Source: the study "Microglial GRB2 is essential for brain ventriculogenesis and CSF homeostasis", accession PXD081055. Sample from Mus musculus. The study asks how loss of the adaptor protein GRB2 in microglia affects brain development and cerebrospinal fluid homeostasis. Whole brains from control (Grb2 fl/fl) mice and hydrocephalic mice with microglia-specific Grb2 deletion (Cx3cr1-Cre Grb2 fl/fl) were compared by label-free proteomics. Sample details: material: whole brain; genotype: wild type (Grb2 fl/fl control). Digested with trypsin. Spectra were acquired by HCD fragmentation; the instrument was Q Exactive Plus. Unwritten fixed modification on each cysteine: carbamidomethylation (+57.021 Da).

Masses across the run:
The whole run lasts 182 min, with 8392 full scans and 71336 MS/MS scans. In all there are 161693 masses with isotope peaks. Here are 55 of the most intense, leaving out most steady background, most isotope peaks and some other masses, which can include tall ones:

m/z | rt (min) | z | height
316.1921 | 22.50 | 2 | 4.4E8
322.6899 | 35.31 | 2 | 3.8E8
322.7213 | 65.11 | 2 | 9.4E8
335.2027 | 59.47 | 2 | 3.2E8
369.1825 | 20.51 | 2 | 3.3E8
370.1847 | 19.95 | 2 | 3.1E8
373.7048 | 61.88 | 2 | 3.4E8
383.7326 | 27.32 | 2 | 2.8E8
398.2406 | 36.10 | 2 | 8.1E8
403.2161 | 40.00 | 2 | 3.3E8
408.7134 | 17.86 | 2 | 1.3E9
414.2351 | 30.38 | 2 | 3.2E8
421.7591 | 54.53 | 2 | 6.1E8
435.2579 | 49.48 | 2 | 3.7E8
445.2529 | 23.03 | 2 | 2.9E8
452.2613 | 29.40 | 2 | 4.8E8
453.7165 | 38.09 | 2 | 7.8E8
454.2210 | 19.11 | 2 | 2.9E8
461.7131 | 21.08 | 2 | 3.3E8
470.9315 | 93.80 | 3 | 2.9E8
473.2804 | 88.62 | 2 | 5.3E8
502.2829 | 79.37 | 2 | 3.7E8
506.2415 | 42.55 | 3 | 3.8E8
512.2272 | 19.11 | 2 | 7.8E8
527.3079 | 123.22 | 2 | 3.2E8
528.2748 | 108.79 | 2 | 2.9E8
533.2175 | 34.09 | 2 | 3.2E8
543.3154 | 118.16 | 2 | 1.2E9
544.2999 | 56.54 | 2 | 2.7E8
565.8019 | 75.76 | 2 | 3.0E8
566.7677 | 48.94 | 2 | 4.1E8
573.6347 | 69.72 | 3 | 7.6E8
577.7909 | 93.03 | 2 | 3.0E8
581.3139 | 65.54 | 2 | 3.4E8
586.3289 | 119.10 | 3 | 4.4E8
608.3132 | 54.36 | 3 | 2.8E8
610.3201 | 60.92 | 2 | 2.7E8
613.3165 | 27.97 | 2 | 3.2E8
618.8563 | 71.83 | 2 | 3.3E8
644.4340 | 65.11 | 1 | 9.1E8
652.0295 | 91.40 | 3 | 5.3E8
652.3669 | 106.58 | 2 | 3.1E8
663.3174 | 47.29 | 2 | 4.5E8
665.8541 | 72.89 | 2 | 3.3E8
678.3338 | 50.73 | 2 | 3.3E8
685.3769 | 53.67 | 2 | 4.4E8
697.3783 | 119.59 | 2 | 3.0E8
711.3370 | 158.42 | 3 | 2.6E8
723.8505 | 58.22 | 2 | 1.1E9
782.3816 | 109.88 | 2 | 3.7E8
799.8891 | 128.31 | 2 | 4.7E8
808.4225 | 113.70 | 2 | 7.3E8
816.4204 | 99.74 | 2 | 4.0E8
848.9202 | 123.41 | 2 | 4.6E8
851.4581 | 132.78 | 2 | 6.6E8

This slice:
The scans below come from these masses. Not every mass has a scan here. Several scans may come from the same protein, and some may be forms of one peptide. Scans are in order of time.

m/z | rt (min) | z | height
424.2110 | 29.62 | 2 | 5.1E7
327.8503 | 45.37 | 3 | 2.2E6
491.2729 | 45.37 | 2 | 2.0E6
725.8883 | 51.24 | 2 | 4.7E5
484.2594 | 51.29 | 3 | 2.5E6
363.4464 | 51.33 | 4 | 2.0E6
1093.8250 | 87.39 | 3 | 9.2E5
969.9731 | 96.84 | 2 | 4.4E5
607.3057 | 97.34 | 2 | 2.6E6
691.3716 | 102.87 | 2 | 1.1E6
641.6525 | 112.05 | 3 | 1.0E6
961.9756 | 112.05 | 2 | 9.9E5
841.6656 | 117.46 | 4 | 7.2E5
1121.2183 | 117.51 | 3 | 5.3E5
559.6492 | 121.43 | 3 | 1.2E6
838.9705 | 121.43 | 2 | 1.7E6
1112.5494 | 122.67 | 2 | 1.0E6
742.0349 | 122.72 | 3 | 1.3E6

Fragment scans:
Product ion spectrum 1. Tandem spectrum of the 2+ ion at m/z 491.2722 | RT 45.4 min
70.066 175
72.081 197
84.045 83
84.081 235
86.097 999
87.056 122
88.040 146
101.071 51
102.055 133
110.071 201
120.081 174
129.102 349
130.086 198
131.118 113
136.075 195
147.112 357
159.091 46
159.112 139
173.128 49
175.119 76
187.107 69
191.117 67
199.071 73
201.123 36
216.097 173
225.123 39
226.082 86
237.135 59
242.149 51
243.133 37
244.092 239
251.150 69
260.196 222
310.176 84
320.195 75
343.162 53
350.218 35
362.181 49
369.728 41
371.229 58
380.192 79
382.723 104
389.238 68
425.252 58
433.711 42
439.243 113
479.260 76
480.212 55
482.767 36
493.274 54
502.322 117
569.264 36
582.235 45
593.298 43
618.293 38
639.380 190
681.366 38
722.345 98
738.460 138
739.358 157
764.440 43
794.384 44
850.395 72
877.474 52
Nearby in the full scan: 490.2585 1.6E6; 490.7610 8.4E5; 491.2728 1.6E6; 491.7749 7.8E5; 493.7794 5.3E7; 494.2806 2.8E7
Sequences that fit:
1. NEVHLEIK | 0.99
Ions assigned:
| m/z | ion |
|---|---|
| 147.112 | y1 |
| 260.196 | y2 |
| 389.238 | y3 |
| 502.322 | y4 |
| 639.380 | y5 |
| 320.195 | y5 2+ |
| 369.728 | y6 2+ |
| 244.092 | b2 |
| 343.162 | b3 |
| 593.298 | b5 |
| 722.345 | b6 |
| 129.102 | y1-H2O |
| 130.086 | y1-NH3 |
| 371.229 | y3-H2O |
| 226.082 | b2-H2O |
| 87.056 | a1 |
| 216.097 | a2 |
| 225.123 | int LE-H2O |
| 237.135 | int VH |
| 243.133 | int LE |
| 251.150 | int HL |
| 350.218 | int VHL |
| 362.181 | int HLE-H2O |
| 380.192 | int HLE |
| 479.260 | int EVHL |
| 493.274 | int HLEI |
| 72.081 | imm V |
| 84.045 | imm E-H2O |
| 84.081 | imm K-NH3 |
| 86.097 | imm L/I |
| 102.055 | imm E |
| 110.071 | imm H |

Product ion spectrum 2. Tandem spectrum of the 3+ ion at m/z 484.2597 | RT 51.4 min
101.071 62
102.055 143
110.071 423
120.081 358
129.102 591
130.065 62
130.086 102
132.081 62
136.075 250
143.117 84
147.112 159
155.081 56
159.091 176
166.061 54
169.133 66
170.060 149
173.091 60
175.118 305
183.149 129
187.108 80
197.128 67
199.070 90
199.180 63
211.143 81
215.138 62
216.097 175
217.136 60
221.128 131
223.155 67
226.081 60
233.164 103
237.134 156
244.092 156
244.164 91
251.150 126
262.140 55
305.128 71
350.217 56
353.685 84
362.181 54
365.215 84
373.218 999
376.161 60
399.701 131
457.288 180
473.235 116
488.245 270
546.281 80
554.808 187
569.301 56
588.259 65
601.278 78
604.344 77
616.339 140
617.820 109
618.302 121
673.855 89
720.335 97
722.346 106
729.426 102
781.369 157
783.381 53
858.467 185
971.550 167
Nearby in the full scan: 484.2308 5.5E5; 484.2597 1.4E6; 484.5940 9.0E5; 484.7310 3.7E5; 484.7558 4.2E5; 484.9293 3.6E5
Relative to scan 1, this peptide measures about 469.23 Da heavier. Recurring here: scan 1's b2 and b6. Moved by the same mass, divided by the ion's charge: that scan's y1 to 616.339 (y5 here), y2 to 729.426 (y6 here), y3 to 858.467 (y7 here), y4 to 971.550 (y8 here), y5 2+ to 554.808 (y9 2+ here).
Sequences that fit:
1. NEVHLEIKDPTR | 0.99
Ions assigned:
| m/z | ion |
|---|---|
| 175.118 | y1 |
| 373.218 | y3 |
| 488.245 | y4 |
| 616.339 | y5 |
| 729.426 | y6 |
| 365.215 | y6 2+ |
| 858.467 | y7 |
| 971.550 | y8 |
| 554.808 | y9 2+ |
| 604.344 | y10 2+ |
| 244.092 | b2 |
| 722.346 | b6 |
| 226.081 | b2-H2O |
| 216.097 | a2 |
| 350.217 | int VHL |
| 102.055 | imm E |
| 110.071 | imm H |

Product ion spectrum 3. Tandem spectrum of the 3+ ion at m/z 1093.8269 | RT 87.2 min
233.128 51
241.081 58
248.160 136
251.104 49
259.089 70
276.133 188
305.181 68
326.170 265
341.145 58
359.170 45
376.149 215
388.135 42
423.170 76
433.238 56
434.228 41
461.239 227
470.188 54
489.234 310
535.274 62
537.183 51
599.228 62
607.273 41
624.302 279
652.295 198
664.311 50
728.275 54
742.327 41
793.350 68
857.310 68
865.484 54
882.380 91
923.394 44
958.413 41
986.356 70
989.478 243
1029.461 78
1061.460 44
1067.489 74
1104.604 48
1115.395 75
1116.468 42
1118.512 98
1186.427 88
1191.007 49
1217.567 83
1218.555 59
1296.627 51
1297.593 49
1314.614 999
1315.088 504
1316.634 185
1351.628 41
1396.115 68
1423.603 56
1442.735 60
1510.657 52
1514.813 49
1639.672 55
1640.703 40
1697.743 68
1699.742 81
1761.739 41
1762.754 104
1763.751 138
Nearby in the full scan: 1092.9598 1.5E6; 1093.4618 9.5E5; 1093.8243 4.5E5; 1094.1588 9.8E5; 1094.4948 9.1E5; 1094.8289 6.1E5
Sequences that fit:
1. YPDLYPQDEEEEEEAKPVEPVEETADTK | 0.90
Ions assigned:
| m/z | ion |
|---|---|
| 248.160 | y2 |
| 434.228 | y4 |
| 535.274 | y5 |
| 664.311 | y6 |
| 793.350 | y7 |
| 989.478 | y9 |
| 1118.512 | y10 |
| 1442.735 | y13 |
| 1396.115 | y24 2+ |
| 376.149 | b3 |
| 489.234 | b4 |
| 652.295 | b5 |
| 1423.603 | b24 2+ |
| 1296.627 | y12-H2O |
| 1297.593 | y12-NH3 |
| 233.128 | a2 |
| 461.239 | a4 |
| 624.302 | a5 |
| 326.170 | int PDL |
| 341.145 | int PQD |
| 388.135 | int EEE |
| 470.188 | int PQDE |
| 599.228 | int PQDEE |
| 728.275 | int PQDEEE |

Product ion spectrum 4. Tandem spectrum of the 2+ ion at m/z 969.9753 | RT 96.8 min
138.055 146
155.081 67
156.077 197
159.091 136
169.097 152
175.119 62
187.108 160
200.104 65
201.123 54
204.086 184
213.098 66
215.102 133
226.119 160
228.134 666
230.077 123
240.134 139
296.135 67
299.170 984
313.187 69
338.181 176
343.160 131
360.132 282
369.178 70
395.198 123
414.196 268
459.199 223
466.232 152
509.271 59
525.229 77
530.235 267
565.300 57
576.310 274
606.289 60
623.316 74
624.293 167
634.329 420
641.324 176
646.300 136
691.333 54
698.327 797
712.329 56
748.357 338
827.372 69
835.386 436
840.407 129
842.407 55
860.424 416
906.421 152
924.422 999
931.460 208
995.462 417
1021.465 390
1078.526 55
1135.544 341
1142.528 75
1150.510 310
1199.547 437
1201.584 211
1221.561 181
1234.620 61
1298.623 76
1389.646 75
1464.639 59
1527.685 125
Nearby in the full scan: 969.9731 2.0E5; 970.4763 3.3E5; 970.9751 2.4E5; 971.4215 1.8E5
Sequences that fit:
1. VQALNDVGFAPEPAAVM[+15.9949]GH | 0.99
Ions assigned:
| m/z | ion |
|---|---|
| 156.077 | y1 |
| 213.098 | y2 |
| 360.132 | y3 |
| 459.199 | y4 |
| 530.235 | y5 |
| 698.327 | y7 |
| 827.372 | y8 |
| 924.422 | y9 |
| 995.462 | y10 |
| 1142.528 | y11 |
| 1199.547 | y12 |
| 1298.623 | y13 |
| 1527.685 | y15 |
| 228.134 | b2 |
| 299.170 | b3 |
| 641.324 | b6 |
| 296.135 | y3-CH4SO |
| 634.329 | y7-CH4SO |
| 860.424 | y9-CH4SO |
| 931.460 | y10-CH4SO |
| 1078.526 | y11-CH4SO |
| 1135.544 | y12-CH4SO |
| 1234.620 | y13-CH4SO |
| 509.271 | b5-NH3 |
| 623.316 | b6-H2O |
| 624.293 | b6-NH3 |
| 169.097 | int AP |
| 187.108 | int DV-CO |
| 200.104 | int QA |
| 215.102 | int DV |
| 230.077 | int ND |
| 240.134 | int PAA |
| 313.187 | int QAL |
| 343.160 | int LND |
| 369.178 | int EPAA |
| 414.196 | int ALND |
| 466.232 | int PEPAA |
| 565.300 | int PEPAAV |

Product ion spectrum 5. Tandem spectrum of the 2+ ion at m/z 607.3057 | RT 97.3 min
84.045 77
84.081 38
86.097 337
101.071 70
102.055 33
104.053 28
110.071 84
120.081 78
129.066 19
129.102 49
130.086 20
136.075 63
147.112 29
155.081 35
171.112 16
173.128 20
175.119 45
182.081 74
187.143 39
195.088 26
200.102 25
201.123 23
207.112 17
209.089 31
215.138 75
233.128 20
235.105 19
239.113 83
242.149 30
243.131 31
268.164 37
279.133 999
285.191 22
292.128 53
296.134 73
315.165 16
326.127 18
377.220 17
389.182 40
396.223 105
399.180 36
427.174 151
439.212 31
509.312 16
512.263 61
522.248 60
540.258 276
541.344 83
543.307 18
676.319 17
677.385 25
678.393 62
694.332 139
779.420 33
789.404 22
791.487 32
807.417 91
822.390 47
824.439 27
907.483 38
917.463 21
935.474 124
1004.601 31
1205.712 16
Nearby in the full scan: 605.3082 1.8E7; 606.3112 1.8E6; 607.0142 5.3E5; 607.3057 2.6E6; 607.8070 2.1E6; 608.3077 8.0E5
Sequences that fit:
1. THGMLPGLQPY | 0.99
Ions assigned:
| m/z | ion |
|---|---|
| 182.081 | y1 |
| 279.133 | y2 |
| 239.113 | b2 |
| 296.134 | b3 |
| 427.174 | b4 |
| 540.258 | b5 |
| 694.332 | b7 |
| 807.417 | b8 |
| 935.474 | b9 |
| 389.182 | y3-H2O |
| 522.248 | b5-H2O |
| 676.319 | b7-H2O |
| 789.404 | b8-H2O |
| 917.463 | b9-H2O |
| 399.180 | a4 |
| 512.263 | a5 |
| 779.420 | a8 |
| 907.483 | a9 |
| 155.081 | int PG |
| 171.112 | int GL |
| 195.088 | int HG |
| 242.149 | int LQ |
| 268.164 | int LPG |
| 326.127 | int HGM |
| 396.223 | int PGLQ |
| 439.212 | int HGML |
| 84.045 | imm Q-NH3 |
| 86.097 | imm L/I |
| 101.071 | imm Q |
| 104.053 | imm M |
| 110.071 | imm H |
| 136.075 | imm Y |

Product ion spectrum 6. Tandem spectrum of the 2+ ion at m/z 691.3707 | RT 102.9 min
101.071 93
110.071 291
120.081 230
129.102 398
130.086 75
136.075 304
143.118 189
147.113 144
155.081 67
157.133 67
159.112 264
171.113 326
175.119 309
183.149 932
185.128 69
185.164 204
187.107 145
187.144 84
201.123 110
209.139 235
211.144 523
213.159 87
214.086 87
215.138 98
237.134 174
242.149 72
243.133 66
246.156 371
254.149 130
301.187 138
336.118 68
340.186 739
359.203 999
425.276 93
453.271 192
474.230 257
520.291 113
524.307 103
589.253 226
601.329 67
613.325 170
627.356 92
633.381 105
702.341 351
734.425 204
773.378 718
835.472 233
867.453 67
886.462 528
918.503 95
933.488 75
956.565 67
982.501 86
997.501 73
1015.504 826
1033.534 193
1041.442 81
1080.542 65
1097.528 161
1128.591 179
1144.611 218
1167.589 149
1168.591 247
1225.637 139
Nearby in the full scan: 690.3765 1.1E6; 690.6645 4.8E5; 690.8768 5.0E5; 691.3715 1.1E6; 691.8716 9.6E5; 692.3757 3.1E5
Sequences that fit:
1. GVPIEIALDDPSR | 0.99
Ions assigned:
| m/z | ion |
|---|---|
| 175.119 | y1 |
| 359.203 | y3 |
| 474.230 | y4 |
| 589.253 | y5 |
| 702.341 | y6 |
| 773.378 | y7 |
| 886.462 | y8 |
| 1015.504 | y9 |
| 1128.591 | y10 |
| 1225.637 | y11 |
| 613.325 | y11 2+ |
| 254.149 | b3 |
| 997.501 | y9-H2O |
| 129.102 | a2 |
| 340.186 | int PIE |
| 453.271 | int PIEI |
| 524.307 | int PIEIA |

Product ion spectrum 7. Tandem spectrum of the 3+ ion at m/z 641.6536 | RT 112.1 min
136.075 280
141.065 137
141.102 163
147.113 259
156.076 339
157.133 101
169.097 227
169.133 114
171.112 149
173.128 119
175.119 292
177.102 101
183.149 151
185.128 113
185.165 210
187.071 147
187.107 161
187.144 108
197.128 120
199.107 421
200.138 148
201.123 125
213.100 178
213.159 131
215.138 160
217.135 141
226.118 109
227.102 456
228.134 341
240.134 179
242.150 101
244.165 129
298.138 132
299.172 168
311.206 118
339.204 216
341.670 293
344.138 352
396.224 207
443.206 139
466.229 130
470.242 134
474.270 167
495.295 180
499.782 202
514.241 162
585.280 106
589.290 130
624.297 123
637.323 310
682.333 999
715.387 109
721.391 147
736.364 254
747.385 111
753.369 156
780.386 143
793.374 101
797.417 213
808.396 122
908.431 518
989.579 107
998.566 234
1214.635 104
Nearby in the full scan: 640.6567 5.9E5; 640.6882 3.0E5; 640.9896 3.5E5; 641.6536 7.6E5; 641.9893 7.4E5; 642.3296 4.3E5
Compared with scan 4, this peptide measures about 16.00 Da lighter. Recurring here: that scan's b2, b3, y1 and y2. Moved by the same mass: scan 4's y3 to 344.138, y4 to 443.206, y5 to 514.241, y7 to 682.333, y9 to 908.431.
Sequences that fit:
1. VQALNDVGFAPEPAAVMGH | 0.99
Ions assigned:
| m/z | ion |
|---|---|
| 156.076 | y1 |
| 213.100 | y2 |
| 344.138 | y3 |
| 443.206 | y4 |
| 514.241 | y5 |
| 585.280 | y6 |
| 682.333 | y7 |
| 341.670 | y7 2+ |
| 908.431 | y9 |
| 228.134 | b2 |
| 299.172 | b3 |
| 797.417 | b8 |
| 624.297 | b6-NH3 |
| 780.386 | b8-NH3 |
| 200.138 | a2 |
| 240.134 | int PAA |
| 242.150 | int AAV |
| 298.138 | int APE |
| 339.204 | int PAAV |
| 466.229 | int PEPAA |
| 470.242 | int PAAVM |

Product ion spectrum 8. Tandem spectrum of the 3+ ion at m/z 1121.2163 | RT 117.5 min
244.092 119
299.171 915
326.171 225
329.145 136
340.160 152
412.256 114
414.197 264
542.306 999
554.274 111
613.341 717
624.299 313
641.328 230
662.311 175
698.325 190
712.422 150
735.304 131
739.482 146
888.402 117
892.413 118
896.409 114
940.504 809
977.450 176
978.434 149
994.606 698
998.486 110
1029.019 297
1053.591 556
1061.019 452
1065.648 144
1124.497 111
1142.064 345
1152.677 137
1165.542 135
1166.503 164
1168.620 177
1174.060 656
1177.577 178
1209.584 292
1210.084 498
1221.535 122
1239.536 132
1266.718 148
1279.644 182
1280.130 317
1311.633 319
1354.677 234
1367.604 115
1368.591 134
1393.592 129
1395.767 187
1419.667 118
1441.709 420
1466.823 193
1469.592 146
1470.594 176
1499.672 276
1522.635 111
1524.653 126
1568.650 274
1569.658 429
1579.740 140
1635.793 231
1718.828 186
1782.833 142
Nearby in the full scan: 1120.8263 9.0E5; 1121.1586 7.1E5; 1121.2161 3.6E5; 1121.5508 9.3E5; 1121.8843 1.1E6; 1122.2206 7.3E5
Against scan 4, this peptide measures about 1422.69 Da heavier. The peaks in common include scan 4's b3 and b6. Shifted by that mass: that scan's y2 to 1635.793 (y16 here), y3 to 1782.833 (y17 here).
Sequences that fit:
1. VQALNDVGFAPEPAAVM[+15.9949]GHSGEDLPMVAPGNVR | 0.99
Ions assigned:
| m/z | ion |
|---|---|
| 542.306 | y5 |
| 613.341 | y6 |
| 712.422 | y7 |
| 940.504 | y9 |
| 1053.591 | y10 |
| 1168.620 | y11 |
| 1354.677 | y13 |
| 1441.709 | y14 |
| 1635.793 | y16 |
| 1782.833 | y17 |
| 1061.019 | y21 2+ |
| 1174.060 | y23 2+ |
| 1209.584 | y24 2+ |
| 1311.633 | y26 2+ |
| 299.171 | b3 |
| 412.256 | b4 |
| 641.328 | b6 |
| 1279.644 | y12-H2O |
| 1718.828 | y17-CH4SO |
| 1029.019 | y21-CH4SO 2+ |
| 1142.064 | y23-CH4SO 2+ |
| 1165.542 | y23-NH3 2+ |
| 624.299 | b6-NH3 |
| 998.486 | b10-NH3 |
| 326.171 | int DLP |
| 329.145 | int NDV |
| 340.160 | int APGN |
| 414.197 | int ALND |
| 1210.084 | y24 2+ isotope |

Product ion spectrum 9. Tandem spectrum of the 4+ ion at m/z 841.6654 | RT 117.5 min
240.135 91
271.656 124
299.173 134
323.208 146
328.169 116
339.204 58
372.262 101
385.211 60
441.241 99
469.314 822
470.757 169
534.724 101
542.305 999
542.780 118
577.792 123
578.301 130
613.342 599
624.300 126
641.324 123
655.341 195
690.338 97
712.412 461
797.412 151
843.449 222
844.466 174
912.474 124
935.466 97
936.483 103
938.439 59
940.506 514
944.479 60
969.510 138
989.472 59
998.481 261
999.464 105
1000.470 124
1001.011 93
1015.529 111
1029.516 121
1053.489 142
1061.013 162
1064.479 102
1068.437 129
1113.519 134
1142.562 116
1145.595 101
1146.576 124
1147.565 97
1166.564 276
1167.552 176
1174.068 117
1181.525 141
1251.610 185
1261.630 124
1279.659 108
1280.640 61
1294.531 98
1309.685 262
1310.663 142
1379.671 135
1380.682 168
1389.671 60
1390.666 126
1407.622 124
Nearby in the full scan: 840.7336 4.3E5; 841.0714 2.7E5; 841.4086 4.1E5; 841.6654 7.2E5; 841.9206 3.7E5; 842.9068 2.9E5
Sequences that fit:
1. VQALNDVGFAPEPAAVM[+15.9949]GHSGEDLPMVAPGNVR with an M+2 precursor | 0.90
Ions assigned:
| m/z | ion |
|---|---|
| 542.305 | y5 |
| 271.656 | y5 2+ |
| 613.342 | y6 |
| 712.412 | y7 |
| 843.449 | y8 |
| 940.506 | y9 |
| 470.757 | y9 2+ |
| 1061.013 | y21 2+ |
| 1174.068 | y23 2+ |
| 299.173 | b3 |
| 641.324 | b6 |
| 797.412 | b8 |
| 944.479 | b9 |
| 1015.529 | b10 |
| 1279.659 | y12-H2O |
| 1280.640 | y12-NH3 |
| 624.300 | b6-NH3 |
| 998.481 | b10-NH3 |
| 240.135 | int PAA |
| 328.169 | int PMV |
| 339.204 | int PAAV |

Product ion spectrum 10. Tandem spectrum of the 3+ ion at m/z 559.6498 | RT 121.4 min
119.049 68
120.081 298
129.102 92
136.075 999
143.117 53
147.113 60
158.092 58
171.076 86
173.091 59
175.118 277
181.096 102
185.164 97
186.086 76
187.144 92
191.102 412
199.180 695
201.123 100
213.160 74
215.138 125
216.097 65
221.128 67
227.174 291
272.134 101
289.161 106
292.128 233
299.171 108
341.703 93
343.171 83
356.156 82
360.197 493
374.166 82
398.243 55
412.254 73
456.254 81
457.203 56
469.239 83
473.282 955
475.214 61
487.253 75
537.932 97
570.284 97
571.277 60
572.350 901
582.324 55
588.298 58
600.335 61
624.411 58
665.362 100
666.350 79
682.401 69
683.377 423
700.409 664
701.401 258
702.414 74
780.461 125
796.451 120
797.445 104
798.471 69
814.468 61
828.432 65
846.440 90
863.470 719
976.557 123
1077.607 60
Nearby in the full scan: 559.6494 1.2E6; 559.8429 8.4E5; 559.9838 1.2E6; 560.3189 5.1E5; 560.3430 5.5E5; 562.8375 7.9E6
Sequences that fit:
1. ILTSANTLYQVIANR | 0.99
Ions assigned:
| m/z | ion |
|---|---|
| 175.118 | y1 |
| 289.161 | y2 |
| 360.197 | y3 |
| 473.282 | y4 |
| 572.350 | y5 |
| 700.409 | y6 |
| 863.470 | y7 |
| 976.557 | y8 |
| 1077.607 | y9 |
| 227.174 | b2 |
| 600.335 | b6 |
| 814.468 | b8 |
| 158.092 | y1-NH3 |
| 272.134 | y2-NH3 |
| 343.171 | y3-NH3 |
| 456.254 | y4-NH3 |
| 846.440 | y7-NH3 |
| 666.350 | y12-H2O 2+ |
| 582.324 | b6-H2O |
| 683.377 | b7-H2O |
| 796.451 | b8-H2O |
| 797.445 | b8-NH3 |
| 199.180 | a2 |
| 185.164 | int VI-CO |
| 186.086 | int AN |
| 187.144 | int LT-CO |
| 213.160 | int VI |
| 215.138 | int LT |
| 216.097 | int NT |
| 292.128 | int YQ |
| 299.171 | int IAN |
| 374.166 | int TSAN |
| 412.254 | int QVIA |
| 136.075 | imm Y |

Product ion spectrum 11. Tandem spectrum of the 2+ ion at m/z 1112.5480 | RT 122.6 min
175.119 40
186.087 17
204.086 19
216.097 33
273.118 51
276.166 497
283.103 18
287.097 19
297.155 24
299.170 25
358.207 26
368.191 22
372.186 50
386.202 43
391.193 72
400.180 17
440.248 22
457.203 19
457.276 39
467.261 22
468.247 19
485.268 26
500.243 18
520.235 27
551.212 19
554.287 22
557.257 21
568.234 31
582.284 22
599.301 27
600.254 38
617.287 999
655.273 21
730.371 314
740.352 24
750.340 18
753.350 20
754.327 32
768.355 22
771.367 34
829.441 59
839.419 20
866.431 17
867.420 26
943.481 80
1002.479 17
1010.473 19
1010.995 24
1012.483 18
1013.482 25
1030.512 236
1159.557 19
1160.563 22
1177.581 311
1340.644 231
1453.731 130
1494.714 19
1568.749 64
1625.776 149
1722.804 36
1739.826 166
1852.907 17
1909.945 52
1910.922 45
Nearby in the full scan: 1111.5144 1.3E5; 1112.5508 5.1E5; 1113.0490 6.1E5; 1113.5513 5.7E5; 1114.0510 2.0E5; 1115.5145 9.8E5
Sequences that fit:
1. VSQGLNGDLYFSNVLPEDTR | 0.99
Ions assigned:
| m/z | ion |
|---|---|
| 175.119 | y1 |
| 276.166 | y2 |
| 391.193 | y3 |
| 520.235 | y4 |
| 617.287 | y5 |
| 730.371 | y6 |
| 829.441 | y7 |
| 943.481 | y8 |
| 1030.512 | y9 |
| 1177.581 | y10 |
| 1340.644 | y11 |
| 1453.731 | y12 |
| 1568.749 | y13 |
| 1625.776 | y14 |
| 1739.826 | y15 |
| 1852.907 | y16 |
| 372.186 | b4 |
| 485.268 | b5 |
| 771.367 | b8 |
| 1494.714 | b14 |
| 600.254 | y5-NH3 |
| 1013.482 | y9-NH3 |
| 1160.563 | y10-NH3 |
| 1722.804 | y15-NH3 |
| 297.155 | b3-H2O |
| 467.261 | b5-H2O |
| 468.247 | b5-NH3 |
| 582.284 | b6-NH3 |
| 753.350 | b8-H2O |
| 754.327 | b8-NH3 |
| 866.431 | b9-H2O |
| 867.420 | b9-NH3 |
| 457.276 | a5 |
| 186.087 | int QG |
| 216.097 | int SQ |
| 273.118 | int SQG |
| 287.097 | int NGD |
| 299.170 | int QGL |
| 386.202 | int SQGL |
| 400.180 | int LNGD |

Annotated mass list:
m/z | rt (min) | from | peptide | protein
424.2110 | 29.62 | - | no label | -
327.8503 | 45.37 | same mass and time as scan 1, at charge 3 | NEVHLEIK | Nrcam
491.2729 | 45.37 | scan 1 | NEVHLEIK | Nrcam
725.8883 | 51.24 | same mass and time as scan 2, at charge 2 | NEVHLEIKDPTR | Nrcam
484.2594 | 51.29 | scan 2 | NEVHLEIKDPTR | Nrcam
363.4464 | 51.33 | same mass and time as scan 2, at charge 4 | NEVHLEIKDPTR | Nrcam
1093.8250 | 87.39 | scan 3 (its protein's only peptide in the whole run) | YPDLYPQDEEEEEEAKPVEPVEETADTK | Chchd4 (rests on one peptide)
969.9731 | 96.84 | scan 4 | VQALNDVGFAPEPAAVM[+15.9949]GH | Nrcam
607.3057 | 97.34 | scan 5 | THGMLPGLQPY | Nrcam
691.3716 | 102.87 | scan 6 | GVPIEIALDDPSR | Nrcam
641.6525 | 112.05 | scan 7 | VQALNDVGFAPEPAAVMGH | Nrcam
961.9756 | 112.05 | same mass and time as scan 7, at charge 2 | VQALNDVGFAPEPAAVMGH | Nrcam
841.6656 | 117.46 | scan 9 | VQALNDVGFAPEPAAVM[+15.9949]GHSGEDLPMVAPGNVR with an M+2 precursor | Nrcam
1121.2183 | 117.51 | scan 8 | VQALNDVGFAPEPAAVM[+15.9949]GHSGEDLPMVAPGNVR | Nrcam
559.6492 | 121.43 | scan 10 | ILTSANTLYQVIANR | Nrcam
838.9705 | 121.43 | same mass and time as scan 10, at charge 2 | ILTSANTLYQVIANR | Nrcam
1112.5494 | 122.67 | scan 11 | VSQGLNGDLYFSNVLPEDTR | Nrcam
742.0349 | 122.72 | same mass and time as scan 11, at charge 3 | VSQGLNGDLYFSNVLPEDTR | Nrcam

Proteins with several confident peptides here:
- Scans 1, 2, 4, 5, 6, 7, 8, 9, 10 and 11: 8 peptides of Neuronal cell adhesion molecule (Nrcam, Q810U4). These scans cover residues 188-207, 392-404, 450-464, 530-541, 815-847 and 905-915 of its 1256 residues.